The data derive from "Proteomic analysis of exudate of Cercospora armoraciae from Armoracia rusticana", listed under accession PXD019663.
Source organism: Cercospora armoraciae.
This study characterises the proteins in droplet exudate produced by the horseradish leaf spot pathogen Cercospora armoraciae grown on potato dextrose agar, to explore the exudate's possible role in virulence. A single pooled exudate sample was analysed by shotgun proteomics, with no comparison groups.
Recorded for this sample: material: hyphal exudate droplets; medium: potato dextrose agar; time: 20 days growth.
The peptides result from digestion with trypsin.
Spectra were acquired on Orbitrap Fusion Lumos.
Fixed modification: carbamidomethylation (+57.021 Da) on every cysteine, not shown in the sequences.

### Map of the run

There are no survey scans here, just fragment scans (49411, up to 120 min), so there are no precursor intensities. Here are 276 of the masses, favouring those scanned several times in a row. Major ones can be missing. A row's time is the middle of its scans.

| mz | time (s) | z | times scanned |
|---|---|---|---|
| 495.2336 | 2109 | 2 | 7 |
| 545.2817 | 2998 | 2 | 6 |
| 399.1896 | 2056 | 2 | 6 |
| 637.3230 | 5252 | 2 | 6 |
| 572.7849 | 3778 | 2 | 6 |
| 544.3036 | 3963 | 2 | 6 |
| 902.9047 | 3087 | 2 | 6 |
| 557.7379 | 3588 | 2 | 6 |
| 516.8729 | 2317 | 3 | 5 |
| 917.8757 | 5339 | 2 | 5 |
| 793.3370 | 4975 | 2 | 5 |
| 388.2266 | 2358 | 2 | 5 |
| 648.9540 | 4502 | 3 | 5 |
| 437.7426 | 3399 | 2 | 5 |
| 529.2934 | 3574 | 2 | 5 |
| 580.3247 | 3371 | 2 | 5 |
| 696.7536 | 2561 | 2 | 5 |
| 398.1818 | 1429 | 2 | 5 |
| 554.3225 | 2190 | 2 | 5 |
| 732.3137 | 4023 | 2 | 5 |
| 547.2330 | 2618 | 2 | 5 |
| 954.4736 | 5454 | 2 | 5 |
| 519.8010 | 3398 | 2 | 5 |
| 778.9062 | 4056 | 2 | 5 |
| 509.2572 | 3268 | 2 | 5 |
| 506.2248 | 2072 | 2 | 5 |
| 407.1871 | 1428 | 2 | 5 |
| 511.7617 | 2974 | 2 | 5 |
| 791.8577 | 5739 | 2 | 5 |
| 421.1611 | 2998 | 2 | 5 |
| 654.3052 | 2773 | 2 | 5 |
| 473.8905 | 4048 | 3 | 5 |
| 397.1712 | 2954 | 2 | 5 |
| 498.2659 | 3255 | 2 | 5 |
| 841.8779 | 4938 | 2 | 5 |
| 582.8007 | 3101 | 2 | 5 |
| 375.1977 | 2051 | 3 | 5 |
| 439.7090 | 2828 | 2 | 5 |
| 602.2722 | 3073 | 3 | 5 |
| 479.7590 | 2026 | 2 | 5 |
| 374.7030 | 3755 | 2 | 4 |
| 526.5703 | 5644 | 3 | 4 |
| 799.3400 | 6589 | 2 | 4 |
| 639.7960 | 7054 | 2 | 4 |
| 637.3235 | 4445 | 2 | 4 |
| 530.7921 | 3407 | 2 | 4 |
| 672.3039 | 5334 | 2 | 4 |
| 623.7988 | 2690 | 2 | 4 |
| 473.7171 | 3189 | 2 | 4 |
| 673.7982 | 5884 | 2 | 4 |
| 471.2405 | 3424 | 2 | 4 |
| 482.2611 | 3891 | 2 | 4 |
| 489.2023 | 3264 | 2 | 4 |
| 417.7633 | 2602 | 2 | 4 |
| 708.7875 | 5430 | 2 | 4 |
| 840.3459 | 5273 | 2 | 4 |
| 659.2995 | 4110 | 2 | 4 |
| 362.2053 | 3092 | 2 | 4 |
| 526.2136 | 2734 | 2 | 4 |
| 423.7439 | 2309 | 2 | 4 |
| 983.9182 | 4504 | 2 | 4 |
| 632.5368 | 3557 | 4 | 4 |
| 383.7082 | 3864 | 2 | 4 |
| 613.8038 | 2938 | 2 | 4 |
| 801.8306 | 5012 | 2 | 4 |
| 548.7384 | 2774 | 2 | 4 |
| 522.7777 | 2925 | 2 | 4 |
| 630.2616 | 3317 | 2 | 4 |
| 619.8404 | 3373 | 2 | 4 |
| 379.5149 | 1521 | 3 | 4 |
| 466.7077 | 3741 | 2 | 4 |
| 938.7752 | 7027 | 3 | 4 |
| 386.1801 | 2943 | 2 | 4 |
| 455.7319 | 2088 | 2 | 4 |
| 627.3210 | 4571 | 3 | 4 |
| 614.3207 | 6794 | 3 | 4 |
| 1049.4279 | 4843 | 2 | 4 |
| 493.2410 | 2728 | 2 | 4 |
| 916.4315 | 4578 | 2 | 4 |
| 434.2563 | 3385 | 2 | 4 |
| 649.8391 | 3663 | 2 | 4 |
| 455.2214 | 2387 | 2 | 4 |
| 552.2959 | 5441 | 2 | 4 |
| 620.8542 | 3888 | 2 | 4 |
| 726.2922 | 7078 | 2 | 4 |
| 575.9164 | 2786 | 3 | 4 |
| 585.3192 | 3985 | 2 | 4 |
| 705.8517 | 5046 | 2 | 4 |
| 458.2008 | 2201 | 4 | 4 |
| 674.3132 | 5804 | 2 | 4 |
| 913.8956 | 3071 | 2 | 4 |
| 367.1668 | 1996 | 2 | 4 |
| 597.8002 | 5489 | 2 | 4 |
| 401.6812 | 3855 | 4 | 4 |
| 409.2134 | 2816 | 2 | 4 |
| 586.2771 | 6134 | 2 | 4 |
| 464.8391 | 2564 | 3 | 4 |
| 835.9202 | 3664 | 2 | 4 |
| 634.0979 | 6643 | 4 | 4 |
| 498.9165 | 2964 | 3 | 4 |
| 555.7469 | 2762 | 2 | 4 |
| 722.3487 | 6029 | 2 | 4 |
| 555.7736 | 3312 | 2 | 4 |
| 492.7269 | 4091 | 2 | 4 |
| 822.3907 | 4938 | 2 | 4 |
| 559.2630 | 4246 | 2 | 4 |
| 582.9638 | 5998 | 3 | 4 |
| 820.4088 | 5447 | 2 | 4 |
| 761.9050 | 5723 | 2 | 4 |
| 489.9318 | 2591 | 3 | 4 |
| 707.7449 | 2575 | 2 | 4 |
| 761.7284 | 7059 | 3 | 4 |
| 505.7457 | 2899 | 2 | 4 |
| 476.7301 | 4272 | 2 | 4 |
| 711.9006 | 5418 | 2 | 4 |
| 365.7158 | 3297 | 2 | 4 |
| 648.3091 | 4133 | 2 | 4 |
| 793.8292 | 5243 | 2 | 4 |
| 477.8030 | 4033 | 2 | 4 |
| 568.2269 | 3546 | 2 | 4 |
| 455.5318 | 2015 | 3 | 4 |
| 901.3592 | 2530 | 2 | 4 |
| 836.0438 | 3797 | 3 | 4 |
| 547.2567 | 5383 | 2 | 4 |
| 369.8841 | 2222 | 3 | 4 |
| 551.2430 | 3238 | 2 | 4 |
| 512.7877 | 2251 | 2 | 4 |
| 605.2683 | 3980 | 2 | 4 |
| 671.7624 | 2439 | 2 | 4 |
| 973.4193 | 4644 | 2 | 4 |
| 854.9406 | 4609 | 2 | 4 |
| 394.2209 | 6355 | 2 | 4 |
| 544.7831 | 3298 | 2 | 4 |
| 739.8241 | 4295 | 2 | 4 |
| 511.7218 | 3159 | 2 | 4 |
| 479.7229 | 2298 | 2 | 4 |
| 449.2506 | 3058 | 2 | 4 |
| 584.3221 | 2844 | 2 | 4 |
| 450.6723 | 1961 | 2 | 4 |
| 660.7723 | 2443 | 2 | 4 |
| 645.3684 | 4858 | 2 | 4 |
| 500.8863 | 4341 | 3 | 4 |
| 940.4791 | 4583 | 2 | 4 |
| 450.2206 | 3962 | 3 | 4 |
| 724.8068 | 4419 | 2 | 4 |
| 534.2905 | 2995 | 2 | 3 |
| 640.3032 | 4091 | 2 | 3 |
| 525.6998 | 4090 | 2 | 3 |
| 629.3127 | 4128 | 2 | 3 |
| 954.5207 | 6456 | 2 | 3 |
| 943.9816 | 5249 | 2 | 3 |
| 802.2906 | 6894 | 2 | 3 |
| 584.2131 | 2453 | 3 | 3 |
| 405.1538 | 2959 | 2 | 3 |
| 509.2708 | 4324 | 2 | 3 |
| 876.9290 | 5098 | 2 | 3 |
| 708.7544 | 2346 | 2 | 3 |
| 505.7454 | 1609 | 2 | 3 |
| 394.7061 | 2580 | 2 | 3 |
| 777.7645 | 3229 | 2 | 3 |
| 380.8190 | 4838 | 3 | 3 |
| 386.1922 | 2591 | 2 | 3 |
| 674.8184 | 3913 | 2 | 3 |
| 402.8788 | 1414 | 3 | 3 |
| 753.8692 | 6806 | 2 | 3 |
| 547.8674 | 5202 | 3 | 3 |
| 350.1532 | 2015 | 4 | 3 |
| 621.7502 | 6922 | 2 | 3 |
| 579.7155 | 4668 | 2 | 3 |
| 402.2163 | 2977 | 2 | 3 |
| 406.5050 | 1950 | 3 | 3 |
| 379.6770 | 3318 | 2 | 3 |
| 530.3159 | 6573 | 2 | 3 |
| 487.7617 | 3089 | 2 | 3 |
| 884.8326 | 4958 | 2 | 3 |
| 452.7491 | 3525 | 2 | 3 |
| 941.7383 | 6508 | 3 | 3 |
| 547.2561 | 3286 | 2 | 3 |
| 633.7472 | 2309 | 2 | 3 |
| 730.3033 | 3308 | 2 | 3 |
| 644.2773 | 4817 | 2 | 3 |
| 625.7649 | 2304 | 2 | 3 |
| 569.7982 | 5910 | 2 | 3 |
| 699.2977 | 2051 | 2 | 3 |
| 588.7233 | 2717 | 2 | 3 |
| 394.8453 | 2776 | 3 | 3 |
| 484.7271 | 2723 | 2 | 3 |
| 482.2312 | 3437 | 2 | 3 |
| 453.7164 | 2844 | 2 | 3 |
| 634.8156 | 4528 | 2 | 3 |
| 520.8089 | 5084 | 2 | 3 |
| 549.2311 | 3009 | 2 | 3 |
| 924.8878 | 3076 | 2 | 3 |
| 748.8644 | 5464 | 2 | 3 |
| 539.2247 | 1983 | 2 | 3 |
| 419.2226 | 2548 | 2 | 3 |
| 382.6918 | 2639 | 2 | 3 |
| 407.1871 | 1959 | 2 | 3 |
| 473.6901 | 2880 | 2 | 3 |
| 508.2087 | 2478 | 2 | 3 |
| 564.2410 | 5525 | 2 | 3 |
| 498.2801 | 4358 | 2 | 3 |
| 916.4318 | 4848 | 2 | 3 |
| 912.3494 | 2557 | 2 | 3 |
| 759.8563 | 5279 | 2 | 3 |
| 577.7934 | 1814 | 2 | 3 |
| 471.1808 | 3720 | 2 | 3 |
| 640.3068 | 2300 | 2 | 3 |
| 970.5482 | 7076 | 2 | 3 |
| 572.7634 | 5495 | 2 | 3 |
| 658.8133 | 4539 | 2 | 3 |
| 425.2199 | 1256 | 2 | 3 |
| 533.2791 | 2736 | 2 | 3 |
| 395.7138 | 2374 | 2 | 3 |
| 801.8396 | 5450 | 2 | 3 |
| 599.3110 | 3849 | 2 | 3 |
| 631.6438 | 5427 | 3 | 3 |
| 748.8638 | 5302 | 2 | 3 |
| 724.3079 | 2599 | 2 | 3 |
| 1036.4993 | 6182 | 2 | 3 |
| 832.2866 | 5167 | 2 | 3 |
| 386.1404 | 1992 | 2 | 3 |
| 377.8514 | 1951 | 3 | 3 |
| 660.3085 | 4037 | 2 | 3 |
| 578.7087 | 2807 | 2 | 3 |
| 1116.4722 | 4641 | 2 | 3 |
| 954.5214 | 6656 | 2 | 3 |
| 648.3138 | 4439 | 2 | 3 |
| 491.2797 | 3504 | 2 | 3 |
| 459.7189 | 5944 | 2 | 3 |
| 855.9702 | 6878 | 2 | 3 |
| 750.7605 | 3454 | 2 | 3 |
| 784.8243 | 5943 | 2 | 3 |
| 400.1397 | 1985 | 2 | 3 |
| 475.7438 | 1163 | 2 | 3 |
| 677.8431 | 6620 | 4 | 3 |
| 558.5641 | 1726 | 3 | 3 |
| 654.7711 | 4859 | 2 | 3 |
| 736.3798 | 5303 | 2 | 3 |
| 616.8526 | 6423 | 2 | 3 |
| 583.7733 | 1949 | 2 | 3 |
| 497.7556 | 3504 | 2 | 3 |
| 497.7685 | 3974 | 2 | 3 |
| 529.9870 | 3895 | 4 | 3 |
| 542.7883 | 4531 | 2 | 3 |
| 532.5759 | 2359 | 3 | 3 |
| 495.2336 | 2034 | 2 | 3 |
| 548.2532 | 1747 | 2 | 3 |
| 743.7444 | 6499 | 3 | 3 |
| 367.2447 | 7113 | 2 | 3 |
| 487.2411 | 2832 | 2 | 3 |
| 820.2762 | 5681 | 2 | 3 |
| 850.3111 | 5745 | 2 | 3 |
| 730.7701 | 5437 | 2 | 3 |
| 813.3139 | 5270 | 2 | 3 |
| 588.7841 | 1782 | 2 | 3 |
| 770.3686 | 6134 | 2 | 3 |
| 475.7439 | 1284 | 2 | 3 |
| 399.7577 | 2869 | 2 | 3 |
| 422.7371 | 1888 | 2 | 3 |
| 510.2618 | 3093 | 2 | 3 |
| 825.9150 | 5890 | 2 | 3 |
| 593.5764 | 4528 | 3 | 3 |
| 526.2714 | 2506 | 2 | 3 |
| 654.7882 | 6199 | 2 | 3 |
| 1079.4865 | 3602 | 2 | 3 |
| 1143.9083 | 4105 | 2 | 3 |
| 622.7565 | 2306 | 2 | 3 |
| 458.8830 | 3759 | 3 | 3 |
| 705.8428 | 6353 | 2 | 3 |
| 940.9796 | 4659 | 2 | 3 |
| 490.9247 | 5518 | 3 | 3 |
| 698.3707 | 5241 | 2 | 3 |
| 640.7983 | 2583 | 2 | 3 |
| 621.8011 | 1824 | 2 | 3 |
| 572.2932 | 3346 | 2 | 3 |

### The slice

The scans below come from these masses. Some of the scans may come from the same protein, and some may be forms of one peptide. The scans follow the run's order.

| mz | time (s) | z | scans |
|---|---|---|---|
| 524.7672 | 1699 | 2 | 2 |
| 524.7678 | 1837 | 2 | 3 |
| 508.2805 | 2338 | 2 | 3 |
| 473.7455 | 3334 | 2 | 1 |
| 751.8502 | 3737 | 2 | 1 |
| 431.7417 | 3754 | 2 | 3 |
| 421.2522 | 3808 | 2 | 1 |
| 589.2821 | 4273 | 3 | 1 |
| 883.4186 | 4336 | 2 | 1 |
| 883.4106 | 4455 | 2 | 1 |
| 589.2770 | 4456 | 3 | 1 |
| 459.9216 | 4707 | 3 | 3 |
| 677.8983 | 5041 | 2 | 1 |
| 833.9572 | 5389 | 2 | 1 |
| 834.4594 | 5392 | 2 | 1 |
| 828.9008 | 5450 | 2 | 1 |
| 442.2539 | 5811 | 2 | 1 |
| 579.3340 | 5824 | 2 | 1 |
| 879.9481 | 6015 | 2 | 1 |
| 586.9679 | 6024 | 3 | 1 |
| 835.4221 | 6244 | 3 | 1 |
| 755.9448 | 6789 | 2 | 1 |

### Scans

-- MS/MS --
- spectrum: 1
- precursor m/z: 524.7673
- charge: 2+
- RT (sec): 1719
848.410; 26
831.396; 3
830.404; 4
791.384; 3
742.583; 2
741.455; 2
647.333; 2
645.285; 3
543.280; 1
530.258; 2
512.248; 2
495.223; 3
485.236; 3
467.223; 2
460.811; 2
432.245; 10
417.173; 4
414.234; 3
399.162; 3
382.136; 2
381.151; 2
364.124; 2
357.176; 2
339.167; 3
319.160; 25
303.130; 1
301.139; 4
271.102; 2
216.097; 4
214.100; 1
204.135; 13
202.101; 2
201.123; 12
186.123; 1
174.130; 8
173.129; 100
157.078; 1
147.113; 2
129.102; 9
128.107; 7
Peptide: TVGGSSQIN(deam)GK, confident, 99%
From: Glucose-methanol-choline oxidoreductase N-terminal domain-containing protein (CKM354_000878900, A0A9P3FFN3, Cercospora kikuchii)
What each peak is:
| m/z | ion |
|---|---|
| 129.102 | y1-H2O |
| 147.113 | y1 |
| 173.129 | a2 |
| 174.130 | a2 iso1 |
| 186.123 | y2-H2O |
| 201.123 | b2 |
| 204.135 | y2 |
| 216.097 | SQ internal |
| 303.130 | SSQ internal |
| 319.160 | y3 |
| 357.176 | QIN(deam) internal |
| 414.234 | y4-H2O |
| 432.245 | y4 |
| 543.280 | y5-NH3 |
| 647.333 | y6 |
| 791.384 | y8 |
| 830.404 | y9-H2O |
| 848.410 | y9 |

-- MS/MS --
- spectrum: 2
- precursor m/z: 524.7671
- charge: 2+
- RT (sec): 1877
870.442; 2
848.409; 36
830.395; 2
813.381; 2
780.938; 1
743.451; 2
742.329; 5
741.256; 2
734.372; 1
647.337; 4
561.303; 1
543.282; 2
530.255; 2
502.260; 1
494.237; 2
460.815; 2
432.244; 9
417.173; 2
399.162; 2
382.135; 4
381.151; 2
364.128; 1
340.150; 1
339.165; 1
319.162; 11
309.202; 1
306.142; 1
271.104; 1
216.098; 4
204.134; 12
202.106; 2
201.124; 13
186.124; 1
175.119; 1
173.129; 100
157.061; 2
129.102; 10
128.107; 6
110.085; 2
The same precursor as scan 1, but 3 min later. The peaks in common include scan 1's b2, y2, y3, y4, y6 and y9.
Peptide: TVGGSSQIN(deam)GK, confident, 99%
From: Glucose-methanol-choline oxidoreductase N-terminal domain-containing protein (CKM354_000878900, A0A9P3FFN3, Cercospora kikuchii)
What each peak is:
| m/z | ion |
|---|---|
| 129.102 | y1-H2O |
| 173.129 | a2 |
| 186.124 | y2-H2O |
| 201.124 | b2 |
| 204.134 | y2 |
| 216.098 | SQ internal |
| 319.162 | y3 |
| 432.244 | y4 |
| 543.282 | y5-NH3 |
| 647.337 | y6 |
| 734.372 | y7 |
| 830.395 | y9-H2O |
| 848.409 | y9 |

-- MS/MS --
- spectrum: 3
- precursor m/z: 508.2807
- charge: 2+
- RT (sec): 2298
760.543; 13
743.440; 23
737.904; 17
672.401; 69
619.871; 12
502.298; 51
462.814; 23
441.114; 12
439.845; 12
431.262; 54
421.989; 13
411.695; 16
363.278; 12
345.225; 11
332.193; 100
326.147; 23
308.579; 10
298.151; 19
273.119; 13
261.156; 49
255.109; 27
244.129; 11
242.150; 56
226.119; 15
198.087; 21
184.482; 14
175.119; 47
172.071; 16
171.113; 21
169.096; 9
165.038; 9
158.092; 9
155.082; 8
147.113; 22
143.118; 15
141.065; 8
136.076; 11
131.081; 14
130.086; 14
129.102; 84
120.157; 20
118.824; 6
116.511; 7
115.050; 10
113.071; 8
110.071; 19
Peptide: GGGTAGLAVANK, confident, 99%
From: Glucose-methanol-choline oxidoreductase N-terminal domain-containing protein (CKM354_000878900, A0A9P3FFN3, Cercospora kikuchii)
What each peak is:
| m/z | ion |
|---|---|
| 115.050 | b2 |
| 129.102 | y1-H2O |
| 130.086 | y1-NH3 |
| 143.118 | GL-CO internal |
| 147.113 | y1 |
| 171.113 | GL internal |
| 172.071 | b3 |
| 242.150 | AGL internal |
| 244.129 | y2-NH3 |
| 255.109 | b4-H2O |
| 261.156 | y2 |
| 273.119 | b4 |
| 326.147 | b5-H2O |
| 332.193 | y3 |
| 431.262 | y4 |
| 502.298 | y5 |
| 672.401 | y7 |
| 743.440 | y8 |

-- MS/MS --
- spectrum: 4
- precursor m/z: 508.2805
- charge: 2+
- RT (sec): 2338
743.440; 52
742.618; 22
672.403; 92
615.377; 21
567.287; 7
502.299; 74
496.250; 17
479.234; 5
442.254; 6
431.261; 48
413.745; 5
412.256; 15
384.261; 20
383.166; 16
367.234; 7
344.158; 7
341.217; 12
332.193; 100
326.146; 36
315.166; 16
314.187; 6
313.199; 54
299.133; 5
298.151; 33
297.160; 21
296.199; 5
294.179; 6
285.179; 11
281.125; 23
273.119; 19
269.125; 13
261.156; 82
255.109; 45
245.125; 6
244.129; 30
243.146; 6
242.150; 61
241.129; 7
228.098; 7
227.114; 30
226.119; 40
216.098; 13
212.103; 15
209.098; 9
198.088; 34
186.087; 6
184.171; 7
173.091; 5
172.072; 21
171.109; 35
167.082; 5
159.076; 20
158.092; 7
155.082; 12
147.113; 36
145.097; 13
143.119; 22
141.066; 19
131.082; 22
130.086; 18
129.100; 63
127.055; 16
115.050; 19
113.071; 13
Same precursor as scan 3. Shared peaks include that scan's b4, y1, y2, y3, y4, y5, y7 and y8.
Peptide: GGGTAGLAVANK, confident, 99%
From: Glucose-methanol-choline oxidoreductase N-terminal domain-containing protein (CKM354_000878900, A0A9P3FFN3, Cercospora kikuchii)
What each peak is:
| m/z | ion |
|---|---|
| 115.050 | b2 |
| 130.086 | y1-NH3 |
| 131.082 | GT-CO internal |
| 141.066 | GT-H2O internal |
| 145.097 | TA-CO internal |
| 147.113 | y1 |
| 155.082 | TA-H2O internal |
| 158.092 | AN-CO internal |
| 159.076 | GT internal |
| 172.072 | b3 |
| 173.091 | TA internal |
| 186.087 | AN internal |
| 198.088 | GGT-H2O internal |
| 216.098 | GGT internal |
| 242.150 | AGL internal |
| 243.146 | y2-H2O |
| 244.129 | y2-NH3 |
| 245.125 | a4 |
| 255.109 | b4-H2O |
| 261.156 | y2 |
| 273.119 | b4 |
| 315.166 | y3-NH3 |
| 326.146 | b5-H2O |
| 332.193 | y3 |
| 341.217 | GLAV internal |
| 344.158 | b5 |
| 383.166 | b6-H2O |
| 413.745 | y9-H2O^2+ |
| 431.261 | y4 |
| 442.254 | y10-H2O^2+ |
| 496.250 | b7-H2O |
| 502.299 | y5 |
| 567.287 | b8-H2O |
| 615.377 | y6 |
| 672.403 | y7 |
| 743.440 | y8 |

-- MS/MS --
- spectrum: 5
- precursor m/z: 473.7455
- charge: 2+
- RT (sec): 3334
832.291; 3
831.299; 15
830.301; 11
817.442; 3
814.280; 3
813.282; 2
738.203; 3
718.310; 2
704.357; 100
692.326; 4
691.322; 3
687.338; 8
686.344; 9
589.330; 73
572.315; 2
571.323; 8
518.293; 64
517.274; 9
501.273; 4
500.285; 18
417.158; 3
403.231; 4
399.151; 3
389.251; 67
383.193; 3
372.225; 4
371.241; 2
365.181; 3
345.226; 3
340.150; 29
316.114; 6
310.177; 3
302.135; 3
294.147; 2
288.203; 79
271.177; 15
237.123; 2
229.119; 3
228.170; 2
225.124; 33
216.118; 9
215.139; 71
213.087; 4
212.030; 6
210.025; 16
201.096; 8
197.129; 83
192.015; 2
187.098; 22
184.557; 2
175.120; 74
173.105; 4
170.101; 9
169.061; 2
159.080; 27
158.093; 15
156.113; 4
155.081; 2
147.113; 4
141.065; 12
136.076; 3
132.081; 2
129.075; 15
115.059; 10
Peptide: ELDAETLR, confident, 99%
From: Large ribosomal subunit protein uL18 C-terminal eukaryotes domain-containing protein (CKM354_000306900, A0A9P3CB40, Cercospora kikuchii)
What each peak is:
| m/z | ion |
|---|---|
| 158.093 | y1-NH3 |
| 175.120 | y1 |
| 215.139 | a2 |
| 225.124 | b2-H2O |
| 229.119 | LD internal |
| 271.177 | y2-NH3 |
| 288.203 | y2 |
| 302.135 | AET internal |
| 316.114 | DAE internal |
| 340.150 | b3-H2O |
| 371.241 | y3-H2O |
| 372.225 | y3-NH3 |
| 389.251 | y3 |
| 417.158 | DAET internal |
| 500.285 | y4-H2O |
| 518.293 | y4 |
| 571.323 | y5-H2O |
| 589.330 | y5 |
| 686.344 | y6-H2O |
| 687.338 | y6-NH3 |
| 704.357 | y6 |
| 817.442 | y7 |

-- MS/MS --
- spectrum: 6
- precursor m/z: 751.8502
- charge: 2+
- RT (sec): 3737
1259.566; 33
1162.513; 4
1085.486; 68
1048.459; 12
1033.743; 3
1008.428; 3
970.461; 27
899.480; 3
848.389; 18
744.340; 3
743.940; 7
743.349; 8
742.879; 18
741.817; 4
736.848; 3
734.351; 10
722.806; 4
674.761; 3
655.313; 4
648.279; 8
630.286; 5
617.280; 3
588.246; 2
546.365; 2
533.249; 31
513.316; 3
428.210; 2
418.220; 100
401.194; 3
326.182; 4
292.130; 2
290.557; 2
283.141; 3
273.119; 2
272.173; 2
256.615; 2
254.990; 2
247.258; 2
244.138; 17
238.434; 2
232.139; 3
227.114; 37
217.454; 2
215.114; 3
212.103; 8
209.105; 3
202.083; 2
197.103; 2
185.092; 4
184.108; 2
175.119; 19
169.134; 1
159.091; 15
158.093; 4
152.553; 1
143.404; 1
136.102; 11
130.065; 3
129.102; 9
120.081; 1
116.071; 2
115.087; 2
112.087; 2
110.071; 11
Peptide: SRPNAESIDDWGR, confident, 99%
From: Glucose-methanol-choline oxidoreductase N-terminal domain-containing protein (CKM354_000878900, A0A9P3FFN3, Cercospora kikuchii)
What each peak is:
| m/z | ion |
|---|---|
| 112.087 | immonium R-NH3 |
| 158.093 | y1-NH3 |
| 159.091 | immonium W |
| 175.119 | y1 |
| 184.108 | PN-CO internal |
| 212.103 | PN internal |
| 215.114 | y2-NH3 |
| 227.114 | b2-NH3 |
| 232.139 | y2 |
| 244.138 | b2 |
| 283.141 | PNA internal |
| 401.194 | y3-NH3 |
| 418.220 | y3 |
| 533.249 | y4 |
| 630.286 | y11^2+ |
| 648.279 | y5 |
| 655.313 | b6 |
| 848.389 | y7 |
| 970.461 | b9 |
| 1085.486 | b10 |
| 1162.513 | y10 |
| 1259.566 | y11 |

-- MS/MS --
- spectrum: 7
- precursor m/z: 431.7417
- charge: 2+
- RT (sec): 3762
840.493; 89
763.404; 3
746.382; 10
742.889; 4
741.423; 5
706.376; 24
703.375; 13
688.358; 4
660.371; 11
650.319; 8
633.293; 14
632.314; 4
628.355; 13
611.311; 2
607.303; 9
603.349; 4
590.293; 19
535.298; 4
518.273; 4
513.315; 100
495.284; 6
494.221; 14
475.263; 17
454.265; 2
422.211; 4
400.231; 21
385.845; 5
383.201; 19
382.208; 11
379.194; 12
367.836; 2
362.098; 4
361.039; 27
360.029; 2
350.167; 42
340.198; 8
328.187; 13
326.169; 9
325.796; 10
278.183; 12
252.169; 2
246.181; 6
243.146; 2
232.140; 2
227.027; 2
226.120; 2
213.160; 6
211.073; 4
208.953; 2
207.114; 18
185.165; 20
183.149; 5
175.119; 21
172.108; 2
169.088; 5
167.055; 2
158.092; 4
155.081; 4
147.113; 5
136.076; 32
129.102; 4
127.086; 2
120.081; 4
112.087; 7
Peptide: VLDLPAGR and a sodium ion in place of a proton (+21.982 Da), position not fixed by the fragments, fairly confident, 90%
From: Glucose-methanol-choline oxidoreductase N-terminal domain-containing protein (CKM354_000878900, A0A9P3FFN3, Cercospora kikuchii)
What each peak is:
| m/z | ion |
|---|---|
| 112.087 | immonium R-NH3 |
| 158.092 | y1-NH3 |
| 175.119 | y1 |
| 185.165 | a2 |
| 213.160 | b2 |
| 226.120 | PAG internal |
| 232.140 | y2 |
| 350.167 | b3 |
| 382.208 | y7^2+ |
| 383.201 | y4-NH3 |
| 400.231 | y4 |
| 513.315 | y5 |
| 632.314 | y6-H2O |
| 633.293 | y6-NH3 |
| 650.319 | y6 |
| 660.371 | a7 |
| 688.358 | b7 |
| 746.382 | y7-NH3 |
| 763.404 | y7 |

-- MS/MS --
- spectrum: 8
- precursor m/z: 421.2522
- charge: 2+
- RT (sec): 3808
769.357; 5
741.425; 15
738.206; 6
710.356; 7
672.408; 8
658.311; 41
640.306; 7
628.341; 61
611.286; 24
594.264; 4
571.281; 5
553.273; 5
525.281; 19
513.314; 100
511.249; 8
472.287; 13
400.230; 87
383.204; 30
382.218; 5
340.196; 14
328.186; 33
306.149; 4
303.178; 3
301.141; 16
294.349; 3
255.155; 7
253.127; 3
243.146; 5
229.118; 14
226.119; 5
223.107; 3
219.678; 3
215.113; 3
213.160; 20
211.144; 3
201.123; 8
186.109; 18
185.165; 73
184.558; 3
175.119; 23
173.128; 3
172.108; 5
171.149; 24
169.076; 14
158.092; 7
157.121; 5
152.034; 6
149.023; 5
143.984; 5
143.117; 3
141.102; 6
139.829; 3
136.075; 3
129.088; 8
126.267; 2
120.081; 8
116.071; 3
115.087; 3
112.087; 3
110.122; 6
Peptide: VLDLPAGR via the M+1 peak, confident, 99%
From: Glucose-methanol-choline oxidoreductase N-terminal domain-containing protein (CKM354_000878900, A0A9P3FFN3, Cercospora kikuchii)
What each peak is:
| m/z | ion |
|---|---|
| 112.087 | immonium R-NH3 |
| 158.092 | y1-NH3 |
| 175.119 | y1 |
| 185.165 | a2 |
| 201.123 | LD-CO internal |
| 211.144 | LP internal |
| 213.160 | b2 |
| 215.113 | y2-NH3 |
| 226.119 | PAG internal |
| 229.118 | LD internal |
| 303.178 | y3 |
| 328.186 | b3 |
| 382.218 | y4-H2O |
| 383.204 | y4-NH3 |
| 400.230 | y4 |
| 513.314 | y5 |
| 628.341 | y6 |
| 741.425 | y7 |

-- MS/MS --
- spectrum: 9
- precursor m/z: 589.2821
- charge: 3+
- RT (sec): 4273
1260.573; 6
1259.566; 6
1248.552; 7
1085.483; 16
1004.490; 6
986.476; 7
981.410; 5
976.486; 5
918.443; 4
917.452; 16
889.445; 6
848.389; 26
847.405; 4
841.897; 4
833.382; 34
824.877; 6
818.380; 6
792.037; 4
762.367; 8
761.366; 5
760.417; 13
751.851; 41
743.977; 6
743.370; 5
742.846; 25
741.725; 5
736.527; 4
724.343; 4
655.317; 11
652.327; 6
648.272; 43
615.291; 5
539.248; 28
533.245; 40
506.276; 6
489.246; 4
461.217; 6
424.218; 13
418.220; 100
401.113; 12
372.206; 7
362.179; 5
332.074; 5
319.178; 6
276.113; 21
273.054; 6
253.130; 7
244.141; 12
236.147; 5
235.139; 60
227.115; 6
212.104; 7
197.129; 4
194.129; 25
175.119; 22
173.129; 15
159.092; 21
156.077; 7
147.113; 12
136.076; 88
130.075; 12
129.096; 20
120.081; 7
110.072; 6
Peptide: VYSRPNAESIDDWGR via the M+1 peak, confident, 99%
From: Glucose-methanol-choline oxidoreductase N-terminal domain-containing protein (CKM354_000878900, A0A9P3FFN3, Cercospora kikuchii)
What each peak is:
| m/z | ion |
|---|---|
| 136.076 | immonium Y |
| 159.092 | immonium W |
| 175.119 | y1 |
| 212.104 | PN internal |
| 244.141 | SR internal |
| 418.220 | y3 |
| 489.246 | b4-NH3 |
| 506.276 | b4 |
| 533.245 | y4 |
| 648.272 | y5 |
| 742.846 | y13-H2O^2+ |
| 751.851 | y13^2+ |
| 761.366 | y6 |
| 762.367 | y6 iso1 |
| 824.877 | y14-NH3^2+ |
| 833.382 | y14^2+ |
| 848.389 | y7 |
| 917.452 | b8 |
| 976.486 | a9 |
| 986.476 | b9-H2O |
| 1004.490 | b9 |
| 1259.566 | y11 |
| 1260.573 | y11 iso1 |

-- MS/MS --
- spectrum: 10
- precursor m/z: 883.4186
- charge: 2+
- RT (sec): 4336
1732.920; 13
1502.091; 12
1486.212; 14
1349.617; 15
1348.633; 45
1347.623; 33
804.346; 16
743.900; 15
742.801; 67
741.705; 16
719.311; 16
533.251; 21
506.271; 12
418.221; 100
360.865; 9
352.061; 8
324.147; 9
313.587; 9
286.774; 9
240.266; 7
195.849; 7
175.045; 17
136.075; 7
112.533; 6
Peptide: VYSRPNAESIDDWGR via the M+1 peak, tentative, 60%
From: Glucose-methanol-choline oxidoreductase N-terminal domain-containing protein (CKM354_000878900, A0A9P3FFN3, Cercospora kikuchii), if the peptide is right
What each peak is:
| m/z | ion |
|---|---|
| 136.075 | immonium Y |
| 418.221 | y3 |
| 506.271 | b4 |
| 533.251 | y4 |
| 1347.623 | b12 |
| 1348.633 | b12 iso1 |

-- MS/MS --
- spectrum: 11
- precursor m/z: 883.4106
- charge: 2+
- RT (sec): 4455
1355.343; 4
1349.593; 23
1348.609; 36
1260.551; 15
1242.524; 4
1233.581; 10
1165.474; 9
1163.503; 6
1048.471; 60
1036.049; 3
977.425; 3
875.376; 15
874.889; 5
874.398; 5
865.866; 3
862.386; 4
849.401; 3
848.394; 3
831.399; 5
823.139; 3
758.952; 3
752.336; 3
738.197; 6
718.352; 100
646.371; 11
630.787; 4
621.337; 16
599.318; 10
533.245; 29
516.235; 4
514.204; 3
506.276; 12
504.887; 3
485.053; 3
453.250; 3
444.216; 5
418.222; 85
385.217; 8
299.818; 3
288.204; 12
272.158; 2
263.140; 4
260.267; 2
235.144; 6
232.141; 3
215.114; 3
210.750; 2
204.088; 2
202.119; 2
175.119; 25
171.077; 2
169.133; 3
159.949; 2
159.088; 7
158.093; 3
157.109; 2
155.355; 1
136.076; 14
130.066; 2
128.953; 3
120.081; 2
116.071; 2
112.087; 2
Relative to scan 6, the neutral mass is about 263.12 Da heavier. Shared peaks include that scan's y1, y2, y3, y4 and y7. Moved by the same mass: scan 6's b9 to 1233.581 (b11 here), b10 to 1348.609 (b12 here).
Peptide: VYSRPN(deam)AESIDDWGR, confident, 99%
From: Glucose-methanol-choline oxidoreductase N-terminal domain-containing protein (CKM354_000878900, A0A9P3FFN3, Cercospora kikuchii)
What each peak is:
| m/z | ion |
|---|---|
| 112.087 | immonium R-NH3 |
| 136.076 | immonium Y |
| 157.109 | y1-H2O |
| 158.093 | y1-NH3 |
| 175.119 | y1 |
| 215.114 | y2-NH3 |
| 232.141 | y2 |
| 235.144 | a2 |
| 263.140 | b2 |
| 418.222 | y3 |
| 506.276 | b4 |
| 516.235 | y9-NH3^2+ |
| 533.245 | y4 |
| 630.787 | y11^2+ |
| 718.352 | b6 |
| 752.336 | y13^2+ |
| 848.394 | y7 |
| 849.401 | y7 iso1 |
| 874.398 | precursor-H2O^2+ |
| 874.889 | precursor-NH3^2+ |
| 977.425 | y8 |
| 1048.471 | y9 |
| 1163.503 | y10 |
| 1233.581 | b11 |
| 1242.524 | y11-H2O |
| 1260.551 | y11 |
| 1348.609 | b12 |

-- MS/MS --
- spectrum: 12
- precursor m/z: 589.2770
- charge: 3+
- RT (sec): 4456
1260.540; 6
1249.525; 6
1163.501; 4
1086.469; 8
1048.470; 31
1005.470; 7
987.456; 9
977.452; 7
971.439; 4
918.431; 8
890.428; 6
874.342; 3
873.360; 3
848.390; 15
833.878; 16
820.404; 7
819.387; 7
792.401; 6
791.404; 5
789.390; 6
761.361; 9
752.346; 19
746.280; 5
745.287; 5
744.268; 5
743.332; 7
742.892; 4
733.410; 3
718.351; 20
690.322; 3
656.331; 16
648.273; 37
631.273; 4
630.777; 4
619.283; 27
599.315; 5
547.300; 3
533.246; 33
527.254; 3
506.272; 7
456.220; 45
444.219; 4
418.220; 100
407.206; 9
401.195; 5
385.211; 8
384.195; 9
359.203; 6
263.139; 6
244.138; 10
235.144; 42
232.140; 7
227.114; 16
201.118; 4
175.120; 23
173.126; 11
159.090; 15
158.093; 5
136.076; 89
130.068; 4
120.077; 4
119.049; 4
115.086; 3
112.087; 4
Same neutral mass as scan 11, at another charge and at about the same time. Recurring here: that scan's y3, y4, y7, y9, y10, y11, y11^2+ and y13^2+.
Peptide: VYSRPN(deam)AESIDDWGR, confident, 99%
From: Glucose-methanol-choline oxidoreductase N-terminal domain-containing protein (CKM354_000878900, A0A9P3FFN3, Cercospora kikuchii)
What each peak is:
| m/z | ion |
|---|---|
| 112.087 | immonium R-NH3 |
| 136.076 | immonium Y |
| 158.093 | y1-NH3 |
| 159.090 | immonium W |
| 175.120 | y1 |
| 232.140 | y2 |
| 235.144 | a2 |
| 263.139 | b2 |
| 401.195 | y3-NH3 |
| 407.206 | YSR internal |
| 418.220 | y3 |
| 456.220 | SRPN(deam) internal |
| 506.272 | b4 |
| 533.246 | y4 |
| 630.777 | y11^2+ |
| 631.273 | y11^2+ iso1 |
| 648.273 | y5 |
| 718.351 | b6 |
| 752.346 | y13^2+ |
| 761.361 | y6 |
| 789.390 | b7 |
| 833.878 | y14^2+ |
| 848.390 | y7 |
| 918.431 | b8 |
| 987.456 | b9-H2O |
| 1005.470 | b9 |
| 1048.470 | y9 |
| 1163.501 | y10 |
| 1260.540 | y11 |

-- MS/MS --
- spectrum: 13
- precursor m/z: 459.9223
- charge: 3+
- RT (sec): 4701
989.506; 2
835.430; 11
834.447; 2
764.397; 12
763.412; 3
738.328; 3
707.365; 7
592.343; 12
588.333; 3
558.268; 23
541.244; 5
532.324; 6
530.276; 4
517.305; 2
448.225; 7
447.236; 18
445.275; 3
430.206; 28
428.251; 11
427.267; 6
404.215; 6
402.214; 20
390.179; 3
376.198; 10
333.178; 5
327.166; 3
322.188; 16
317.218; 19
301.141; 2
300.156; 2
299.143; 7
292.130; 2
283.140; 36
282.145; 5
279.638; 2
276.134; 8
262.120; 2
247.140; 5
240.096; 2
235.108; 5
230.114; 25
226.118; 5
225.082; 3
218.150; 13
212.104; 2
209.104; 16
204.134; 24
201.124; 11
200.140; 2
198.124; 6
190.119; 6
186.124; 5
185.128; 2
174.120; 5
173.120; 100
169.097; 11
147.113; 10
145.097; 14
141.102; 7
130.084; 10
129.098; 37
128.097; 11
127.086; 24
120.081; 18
Peptide: AHIPLEQALADAK via the M+1 peak, fairly confident, 90%
From: Heat shock protein Hsp88 (CKM354_000003800, A0A9P3C4K0, Cercospora kikuchii)
What each peak is:
| m/z | ion |
|---|---|
| 130.084 | y1-NH3 |
| 147.113 | y1 |
| 200.140 | y2-H2O |
| 201.124 | y2-NH3 |
| 209.104 | b2 |
| 218.150 | y2 |
| 322.188 | b3 |
| 333.178 | y3 |
| 404.215 | y4 |
| 517.305 | y5 |
| 532.324 | b5 |
| 588.333 | y6 |

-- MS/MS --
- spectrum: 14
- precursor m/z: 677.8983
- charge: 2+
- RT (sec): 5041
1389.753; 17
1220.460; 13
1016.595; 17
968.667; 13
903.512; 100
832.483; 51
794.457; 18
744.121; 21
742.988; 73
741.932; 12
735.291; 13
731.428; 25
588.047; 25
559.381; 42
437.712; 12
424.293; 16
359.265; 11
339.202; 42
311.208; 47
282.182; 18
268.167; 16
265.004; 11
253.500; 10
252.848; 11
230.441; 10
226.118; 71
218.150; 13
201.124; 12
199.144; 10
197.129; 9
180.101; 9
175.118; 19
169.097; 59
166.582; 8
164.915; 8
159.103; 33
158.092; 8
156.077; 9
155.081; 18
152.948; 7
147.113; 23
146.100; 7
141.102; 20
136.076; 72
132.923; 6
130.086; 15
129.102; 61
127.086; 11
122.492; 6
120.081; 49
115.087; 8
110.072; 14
Peptide: IGPAIATGN(deam)TVVLK, confident, 98%
From: Aldehyde dehydrogenase (CKM354_000476700, A0A9P3CEJ6, Cercospora kikuchii)
What each peak is:
| m/z | ion |
|---|---|
| 129.102 | y1-H2O |
| 130.086 | y1-NH3 |
| 147.113 | y1 |
| 226.118 | GPA internal |
| 268.167 | b3 |
| 282.182 | PAI internal |
| 311.208 | a4 |
| 339.202 | b4 |
| 359.265 | y3 |
| 559.381 | y5 |
| 731.428 | y7 |
| 832.483 | y8 |
| 903.512 | y9 |
| 1016.595 | y10 |

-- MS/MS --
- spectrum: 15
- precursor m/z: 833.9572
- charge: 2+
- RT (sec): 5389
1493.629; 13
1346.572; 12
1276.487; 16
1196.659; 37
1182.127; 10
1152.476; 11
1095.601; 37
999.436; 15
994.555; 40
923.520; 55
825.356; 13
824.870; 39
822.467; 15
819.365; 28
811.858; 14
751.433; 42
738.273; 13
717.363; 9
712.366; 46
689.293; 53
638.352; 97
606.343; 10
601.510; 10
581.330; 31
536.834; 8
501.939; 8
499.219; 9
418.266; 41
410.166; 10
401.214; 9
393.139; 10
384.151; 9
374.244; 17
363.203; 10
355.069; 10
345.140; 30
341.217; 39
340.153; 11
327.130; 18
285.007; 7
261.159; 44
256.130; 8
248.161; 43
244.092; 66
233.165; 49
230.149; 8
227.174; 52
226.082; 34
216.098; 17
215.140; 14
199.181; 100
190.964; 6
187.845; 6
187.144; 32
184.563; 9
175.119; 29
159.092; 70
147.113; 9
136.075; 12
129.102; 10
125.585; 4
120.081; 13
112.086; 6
Peptide: LINETTATALGYGITK via the M+1 peak, confident, 99%
From: Heat shock protein Hsp88 (CKM354_000003800, A0A9P3C4K0, Cercospora kikuchii)
What each peak is:
| m/z | ion |
|---|---|
| 129.102 | y1-H2O |
| 136.075 | immonium Y |
| 147.113 | y1 |
| 187.144 | IT-CO internal |
| 199.181 | a2 |
| 215.140 | IT internal |
| 216.098 | NE-CO internal |
| 226.082 | NE-H2O internal |
| 227.174 | b2 |
| 230.149 | y2-H2O |
| 244.092 | NE internal |
| 248.161 | y2 |
| 327.130 | NET-H2O internal |
| 341.217 | b3 |
| 345.140 | NET internal |
| 418.266 | y4 |
| 581.330 | y5 |
| 638.352 | y6 |
| 751.433 | y7 |
| 822.467 | y8 |
| 923.520 | y9 |
| 994.555 | y10 |
| 1095.601 | y11 |
| 1196.659 | y12 |

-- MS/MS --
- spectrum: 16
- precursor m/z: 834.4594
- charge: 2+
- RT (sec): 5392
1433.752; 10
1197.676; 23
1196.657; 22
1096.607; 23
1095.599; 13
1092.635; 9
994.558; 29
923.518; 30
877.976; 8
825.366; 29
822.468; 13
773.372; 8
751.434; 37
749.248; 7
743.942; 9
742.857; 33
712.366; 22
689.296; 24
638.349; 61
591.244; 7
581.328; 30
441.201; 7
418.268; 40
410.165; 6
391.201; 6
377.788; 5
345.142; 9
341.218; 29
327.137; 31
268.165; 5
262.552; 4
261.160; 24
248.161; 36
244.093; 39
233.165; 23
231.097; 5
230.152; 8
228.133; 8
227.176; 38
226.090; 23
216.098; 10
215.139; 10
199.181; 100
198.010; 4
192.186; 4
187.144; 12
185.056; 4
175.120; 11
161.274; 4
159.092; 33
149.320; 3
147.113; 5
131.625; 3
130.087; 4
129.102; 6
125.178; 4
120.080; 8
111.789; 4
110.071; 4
Peptide: LINETTATALGYGITK via the M+2 peak, confident, 99%
From: Heat shock protein Hsp88 (CKM354_000003800, A0A9P3C4K0, Cercospora kikuchii)
What each peak is:
| m/z | ion |
|---|---|
| 129.102 | y1-H2O |
| 130.087 | y1-NH3 |
| 147.113 | y1 |
| 187.144 | IT-CO internal |
| 199.181 | a2 |
| 215.139 | IT internal |
| 216.098 | NE-CO internal |
| 227.176 | b2 |
| 228.133 | IN internal |
| 230.152 | y2-H2O |
| 231.097 | ET internal |
| 244.093 | NE internal |
| 248.161 | y2 |
| 341.218 | b3 |
| 345.142 | NET internal |
| 418.268 | y4 |
| 581.328 | y5 |
| 638.349 | y6 |
| 751.434 | y7 |
| 822.468 | y8 |
| 923.518 | y9 |
| 994.558 | y10 |
| 1095.599 | y11 |
| 1096.607 | y11 iso1 |
| 1196.657 | y12 |

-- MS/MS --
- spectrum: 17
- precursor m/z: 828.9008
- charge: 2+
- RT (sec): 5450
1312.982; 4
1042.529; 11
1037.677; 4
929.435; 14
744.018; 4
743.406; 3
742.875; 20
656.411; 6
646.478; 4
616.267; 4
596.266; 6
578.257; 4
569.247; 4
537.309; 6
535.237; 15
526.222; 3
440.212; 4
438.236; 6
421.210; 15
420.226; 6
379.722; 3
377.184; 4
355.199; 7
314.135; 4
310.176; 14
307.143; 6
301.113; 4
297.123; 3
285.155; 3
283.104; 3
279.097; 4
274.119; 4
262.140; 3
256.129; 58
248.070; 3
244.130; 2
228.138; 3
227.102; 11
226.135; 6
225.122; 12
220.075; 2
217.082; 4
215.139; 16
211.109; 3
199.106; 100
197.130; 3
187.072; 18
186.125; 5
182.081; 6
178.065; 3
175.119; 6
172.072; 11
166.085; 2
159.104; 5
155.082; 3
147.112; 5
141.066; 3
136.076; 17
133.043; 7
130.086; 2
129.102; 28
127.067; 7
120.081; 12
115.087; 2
Peptide: ELGENALDNYVQYK via the M+1 peak, fairly confident, 90%
From: Aldehyde dehydrogenase (CKM354_000476700, A0A9P3CEJ6, Cercospora kikuchii)
What each peak is:
| m/z | ion |
|---|---|
| 129.102 | y1-H2O |
| 130.086 | y1-NH3 |
| 136.076 | immonium Y |
| 147.112 | y1 |
| 215.139 | a2 |
| 225.122 | b2-H2O |
| 283.104 | GEN-H2O internal |
| 301.113 | GEN internal |
| 310.176 | y2 |
| 377.184 | NYV internal |
| 420.226 | y3-H2O |
| 421.210 | y3-NH3 |
| 438.236 | y3 |
| 526.222 | b5-NH3 |
| 537.309 | y4 |
| 596.266 | b6-H2O |
| 929.435 | y7 |
| 1042.529 | y8 |

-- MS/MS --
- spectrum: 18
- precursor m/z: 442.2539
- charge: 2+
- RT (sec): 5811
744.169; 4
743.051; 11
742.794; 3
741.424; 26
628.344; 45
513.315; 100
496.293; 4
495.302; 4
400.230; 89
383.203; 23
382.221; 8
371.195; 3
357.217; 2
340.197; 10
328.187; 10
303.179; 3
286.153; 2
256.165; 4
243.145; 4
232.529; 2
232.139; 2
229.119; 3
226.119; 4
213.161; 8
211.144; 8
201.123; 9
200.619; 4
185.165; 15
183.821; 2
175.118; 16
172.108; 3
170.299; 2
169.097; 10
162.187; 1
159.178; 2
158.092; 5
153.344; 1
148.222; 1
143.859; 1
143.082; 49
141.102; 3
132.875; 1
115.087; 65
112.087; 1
Relative to scan 7, the neutral mass is about 21.02 Da heavier. Recurring here: that scan's y1, y2, y4 and y5. Moved by the same mass: scan 7's b3 to 371.195.
Peptide: (carb)-VLDLPAGR, fairly confident, 90%
From: Glucose-methanol-choline oxidoreductase N-terminal domain-containing protein (CKM354_000878900, A0A9P3FFN3, Cercospora kikuchii)
What each peak is:
| m/z | ion |
|---|---|
| 112.087 | immonium R-NH3 |
| 115.087 | a1 |
| 141.102 | PA-CO internal |
| 143.082 | b1 |
| 158.092 | y1-NH3 |
| 169.097 | PA internal |
| 175.118 | y1 |
| 200.619 | y4^2+ |
| 201.123 | LD-CO internal |
| 211.144 | LP internal |
| 226.119 | PAG internal |
| 229.119 | LD internal |
| 232.139 | y2 |
| 256.165 | b2 |
| 286.153 | y3-NH3 |
| 303.179 | y3 |
| 371.195 | b3 |
| 382.221 | y4-H2O |
| 383.203 | y4-NH3 |
| 400.230 | y4 |
| 496.293 | y5-NH3 |
| 513.315 | y5 |
| 628.344 | y6 |
| 741.424 | y7 |

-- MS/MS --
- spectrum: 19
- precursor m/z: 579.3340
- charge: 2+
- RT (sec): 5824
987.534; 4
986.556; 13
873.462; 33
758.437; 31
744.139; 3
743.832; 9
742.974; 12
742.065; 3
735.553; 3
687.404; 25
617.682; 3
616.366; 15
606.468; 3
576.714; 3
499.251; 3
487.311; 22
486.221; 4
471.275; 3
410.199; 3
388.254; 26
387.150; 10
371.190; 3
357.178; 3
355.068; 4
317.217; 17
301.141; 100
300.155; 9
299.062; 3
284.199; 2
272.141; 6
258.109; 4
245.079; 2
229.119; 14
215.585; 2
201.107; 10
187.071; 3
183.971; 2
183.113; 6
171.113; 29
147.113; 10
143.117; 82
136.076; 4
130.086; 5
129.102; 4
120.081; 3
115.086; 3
Peptide: GILDAAEVAGLK via the M+1 peak, confident, 99%
From: Heat shock protein Hsp88 (CKM354_000003800, A0A9P3C4K0, Cercospora kikuchii)
What each peak is:
| m/z | ion |
|---|---|
| 129.102 | y1-H2O |
| 130.086 | y1-NH3 |
| 143.117 | a2 |
| 147.113 | y1 |
| 171.113 | b2 |
| 187.071 | DA internal |
| 229.119 | LD internal |
| 258.109 | DAA internal |
| 284.199 | b3 |
| 300.155 | LDA internal |
| 317.217 | y3 |
| 357.178 | EVAG internal |
| 371.190 | LDAA internal |
| 387.150 | DAAE internal |
| 388.254 | y4 |
| 616.366 | y6 |
| 687.404 | y7 |
| 758.437 | y8 |
| 873.462 | y9 |
| 986.556 | y10 |

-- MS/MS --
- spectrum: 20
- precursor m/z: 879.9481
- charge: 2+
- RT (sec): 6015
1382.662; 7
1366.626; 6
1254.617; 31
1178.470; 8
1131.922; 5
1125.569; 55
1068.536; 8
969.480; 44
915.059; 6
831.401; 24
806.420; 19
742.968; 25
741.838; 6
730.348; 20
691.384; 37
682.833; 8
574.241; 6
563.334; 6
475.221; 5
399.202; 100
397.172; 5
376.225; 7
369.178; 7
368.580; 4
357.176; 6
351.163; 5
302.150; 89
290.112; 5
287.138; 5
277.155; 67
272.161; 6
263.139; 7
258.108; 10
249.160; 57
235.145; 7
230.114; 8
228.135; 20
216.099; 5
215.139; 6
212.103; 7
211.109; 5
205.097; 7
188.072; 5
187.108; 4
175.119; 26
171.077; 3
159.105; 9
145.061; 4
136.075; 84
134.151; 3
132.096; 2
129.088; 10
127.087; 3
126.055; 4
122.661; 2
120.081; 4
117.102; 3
Peptide: IYVQEGVYDQFIQR via the M+1 peak, confident, 99%
From: Aldehyde dehydrogenase (CKM354_000476700, A0A9P3CEJ6, Cercospora kikuchii)
What each peak is:
| m/z | ion |
|---|---|
| 120.081 | immonium F |
| 136.075 | immonium Y |
| 175.119 | y1 |
| 228.135 | VQ internal |
| 230.114 | QE-CO internal |
| 235.145 | YV-CO internal |
| 249.160 | a2 |
| 258.108 | QE internal |
| 263.139 | YV internal |
| 277.155 | b2 |
| 357.176 | VQE internal |
| 376.225 | b3 |
| 563.334 | y4 |
| 682.833 | y11-H2O^2+ |
| 691.384 | y5 |
| 806.420 | y6 |
| 969.480 | y7 |
| 1068.536 | y8 |
| 1125.569 | y9 |
| 1254.617 | y10 |
| 1382.662 | y11 |

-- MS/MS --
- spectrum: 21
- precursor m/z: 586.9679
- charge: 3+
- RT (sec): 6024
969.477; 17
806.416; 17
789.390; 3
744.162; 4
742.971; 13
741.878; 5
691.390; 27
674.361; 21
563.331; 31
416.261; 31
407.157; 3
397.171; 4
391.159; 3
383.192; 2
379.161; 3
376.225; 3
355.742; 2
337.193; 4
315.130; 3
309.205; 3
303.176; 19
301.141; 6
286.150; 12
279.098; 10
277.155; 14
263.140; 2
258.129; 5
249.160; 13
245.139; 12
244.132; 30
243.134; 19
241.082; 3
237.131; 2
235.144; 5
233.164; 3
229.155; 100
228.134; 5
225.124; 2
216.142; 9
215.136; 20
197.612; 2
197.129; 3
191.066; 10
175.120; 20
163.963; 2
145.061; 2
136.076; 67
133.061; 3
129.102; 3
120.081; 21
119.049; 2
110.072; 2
Peptide: IYVQEGVYDQFIQR via the M+1 peak, confident, 99%
From: Aldehyde dehydrogenase (CKM354_000476700, A0A9P3CEJ6, Cercospora kikuchii)
What each peak is:
| m/z | ion |
|---|---|
| 120.081 | immonium F |
| 136.076 | immonium Y |
| 175.120 | y1 |
| 228.134 | VQ internal |
| 235.144 | YV-CO internal |
| 249.160 | a2 |
| 263.140 | YV internal |
| 277.155 | b2 |
| 279.098 | YD internal |
| 286.150 | y2-NH3 |
| 303.176 | y2 |
| 315.130 | QEG internal |
| 376.225 | b3 |
| 391.159 | DQF internal |
| 407.157 | YDQ internal |
| 416.261 | y3 |
| 563.331 | y4 |
| 674.361 | y5-NH3 |
| 691.390 | y5 |
| 789.390 | y6-NH3 |
| 806.416 | y6 |
| 969.477 | y7 |

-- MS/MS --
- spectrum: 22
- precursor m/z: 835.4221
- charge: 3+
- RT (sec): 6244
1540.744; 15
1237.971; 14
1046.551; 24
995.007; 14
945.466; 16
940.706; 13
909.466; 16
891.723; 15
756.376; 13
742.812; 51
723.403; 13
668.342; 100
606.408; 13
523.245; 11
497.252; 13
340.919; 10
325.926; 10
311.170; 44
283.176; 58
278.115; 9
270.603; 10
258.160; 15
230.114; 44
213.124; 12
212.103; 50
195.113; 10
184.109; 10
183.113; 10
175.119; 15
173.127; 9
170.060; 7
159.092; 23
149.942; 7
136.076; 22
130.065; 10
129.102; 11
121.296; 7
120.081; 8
Peptide: AGTVWVNTYNTLHHQLPFGGYK via the M+1 peak, fairly confident, 90%
From: Aldehyde dehydrogenase (CKM354_000476700, A0A9P3CEJ6, Cercospora kikuchii)
What each peak is:
| m/z | ion |
|---|---|
| 120.081 | immonium F |
| 129.102 | y1-H2O |
| 136.076 | immonium Y |
| 159.092 | immonium W |
| 212.103 | b3-H2O |
| 230.114 | b3 |
| 278.115 | YN internal |
| 311.170 | b4-H2O |
| 497.252 | b5-H2O |
| 668.342 | y6 |
| 756.376 | y13^2+ |
| 909.466 | y8 |
| 945.466 | y16^2+ |
| 995.007 | y17^2+ |
| 1046.551 | y9 |

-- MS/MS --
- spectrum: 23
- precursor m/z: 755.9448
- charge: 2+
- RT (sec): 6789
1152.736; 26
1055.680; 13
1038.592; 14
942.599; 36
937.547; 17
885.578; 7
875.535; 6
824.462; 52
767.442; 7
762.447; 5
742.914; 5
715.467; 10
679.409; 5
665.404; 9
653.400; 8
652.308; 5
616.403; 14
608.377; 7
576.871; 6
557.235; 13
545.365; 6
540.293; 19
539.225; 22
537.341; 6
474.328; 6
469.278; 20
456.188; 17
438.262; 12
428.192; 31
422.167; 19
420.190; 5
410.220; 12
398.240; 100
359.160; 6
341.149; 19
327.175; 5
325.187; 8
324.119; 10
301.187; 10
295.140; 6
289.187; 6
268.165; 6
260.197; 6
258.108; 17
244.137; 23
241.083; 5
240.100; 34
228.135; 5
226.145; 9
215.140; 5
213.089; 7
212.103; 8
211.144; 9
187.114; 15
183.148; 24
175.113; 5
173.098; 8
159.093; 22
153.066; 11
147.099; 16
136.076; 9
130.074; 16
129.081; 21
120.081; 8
Peptide: EQTPLGGLVAATLIK, confident, 99%
From: Aldehyde dehydrogenase (CKM354_000476700, A0A9P3CEJ6, Cercospora kikuchii)
What each peak is:
| m/z | ion |
|---|---|
| 228.135 | LGG internal |
| 240.100 | b2-H2O |
| 241.083 | b2-NH3 |
| 258.108 | b2 |
| 260.197 | y2 |
| 268.165 | PLG internal |
| 325.187 | PLGG internal |
| 341.149 | b3-H2O |
| 359.160 | b3 |
| 474.328 | y4 |
| 537.341 | PLGGLV internal |
| 545.365 | y5 |
| 576.871 | y12^2+ |
| 616.403 | y6 |
| 715.467 | y7 |
| 885.578 | y9 |
| 942.599 | y10 |
| 1055.680 | y11 |
| 1152.736 | y12 |

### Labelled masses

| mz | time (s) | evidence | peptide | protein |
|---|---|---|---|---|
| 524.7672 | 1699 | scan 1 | TVGGSSQIN(deam)GK | Glucose-methanol-choline oxidoreductase N-terminal domain-containing protein (A0A9P3FFN3) |
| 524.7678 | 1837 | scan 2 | TVGGSSQIN(deam)GK | Glucose-methanol-choline oxidoreductase N-terminal domain-containing protein (A0A9P3FFN3) |
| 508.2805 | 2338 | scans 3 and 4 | GGGTAGLAVANK | Glucose-methanol-choline oxidoreductase N-terminal domain-containing protein (A0A9P3FFN3) |
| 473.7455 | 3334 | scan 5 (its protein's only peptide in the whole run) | ELDAETLR | Large ribosomal subunit protein uL18 C-terminal eukaryotes domain-containing protein (A0A9P3CB40) (rests on one peptide) |
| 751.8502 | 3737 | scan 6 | SRPNAESIDDWGR | Glucose-methanol-choline oxidoreductase N-terminal domain-containing protein (A0A9P3FFN3) |
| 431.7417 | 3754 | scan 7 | VLDLPAGR and a sodium ion in place of a proton (+21.982 Da), position not fixed by the fragments | Glucose-methanol-choline oxidoreductase N-terminal domain-containing protein (A0A9P3FFN3) |
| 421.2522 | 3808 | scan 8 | VLDLPAGR via the M+1 peak | Glucose-methanol-choline oxidoreductase N-terminal domain-containing protein (A0A9P3FFN3) |
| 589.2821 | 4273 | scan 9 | VYSRPNAESIDDWGR via the M+1 peak | Glucose-methanol-choline oxidoreductase N-terminal domain-containing protein (A0A9P3FFN3) |
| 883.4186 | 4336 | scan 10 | VYSRPNAESIDDWGR via the M+1 peak (uncertain) | Glucose-methanol-choline oxidoreductase N-terminal domain-containing protein (A0A9P3FFN3), if the peptide is right |
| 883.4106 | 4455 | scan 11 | VYSRPN(deam)AESIDDWGR | Glucose-methanol-choline oxidoreductase N-terminal domain-containing protein (A0A9P3FFN3) |
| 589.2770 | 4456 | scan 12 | VYSRPN(deam)AESIDDWGR | Glucose-methanol-choline oxidoreductase N-terminal domain-containing protein (A0A9P3FFN3) |
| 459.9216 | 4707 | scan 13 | AHIPLEQALADAK via the M+1 peak | Heat shock protein Hsp88 (A0A9P3C4K0) |
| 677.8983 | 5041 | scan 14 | IGPAIATGN(deam)TVVLK | Aldehyde dehydrogenase (A0A9P3CEJ6) |
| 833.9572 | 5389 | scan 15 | LINETTATALGYGITK via the M+1 peak | Heat shock protein Hsp88 (A0A9P3C4K0) |
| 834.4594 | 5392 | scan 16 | LINETTATALGYGITK via the M+2 peak | Heat shock protein Hsp88 (A0A9P3C4K0) |
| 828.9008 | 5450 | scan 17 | ELGENALDNYVQYK via the M+1 peak | Aldehyde dehydrogenase (A0A9P3CEJ6) |
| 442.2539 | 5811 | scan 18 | (carb)-VLDLPAGR | Glucose-methanol-choline oxidoreductase N-terminal domain-containing protein (A0A9P3FFN3) |
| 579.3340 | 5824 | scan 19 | GILDAAEVAGLK via the M+1 peak | Heat shock protein Hsp88 (A0A9P3C4K0) |
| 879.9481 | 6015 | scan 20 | IYVQEGVYDQFIQR via the M+1 peak | Aldehyde dehydrogenase (A0A9P3CEJ6) |
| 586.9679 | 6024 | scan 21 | IYVQEGVYDQFIQR via the M+1 peak | Aldehyde dehydrogenase (A0A9P3CEJ6) |
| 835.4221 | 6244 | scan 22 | AGTVWVNTYNTLHHQLPFGGYK via the M+1 peak | Aldehyde dehydrogenase (A0A9P3CEJ6) |
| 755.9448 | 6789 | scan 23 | EQTPLGGLVAATLIK | Aldehyde dehydrogenase (A0A9P3CEJ6) |

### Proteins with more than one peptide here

- Scans 1, 2, 3, 4, 6, 7, 8, 9, 11, 12 and 18: 5 peptides of Glucose-methanol-choline oxidoreductase N-terminal domain-containing protein (CKM354_000878900, A0A9P3FFN3, Cercospora kikuchii). These scans cover residues 31-42 and 78-111 of its 589 residues. Scan 10 may belong here too.
- Scans 13, 15, 16 and 19: 3 peptides of Heat shock protein Hsp88 (CKM354_000003800, A0A9P3C4K0, Cercospora kikuchii). These scans cover residues 154-165, 169-184 and 315-327 of its 730 residues.
- Scans 14, 17, 20, 21, 22 and 23: 5 peptides of Aldehyde dehydrogenase (CKM354_000476700, A0A9P3CEJ6, Cercospora kikuchii). These scans cover residues 175-188, 191-205, 304-317, 444-465 and 472-485 of its 497 residues.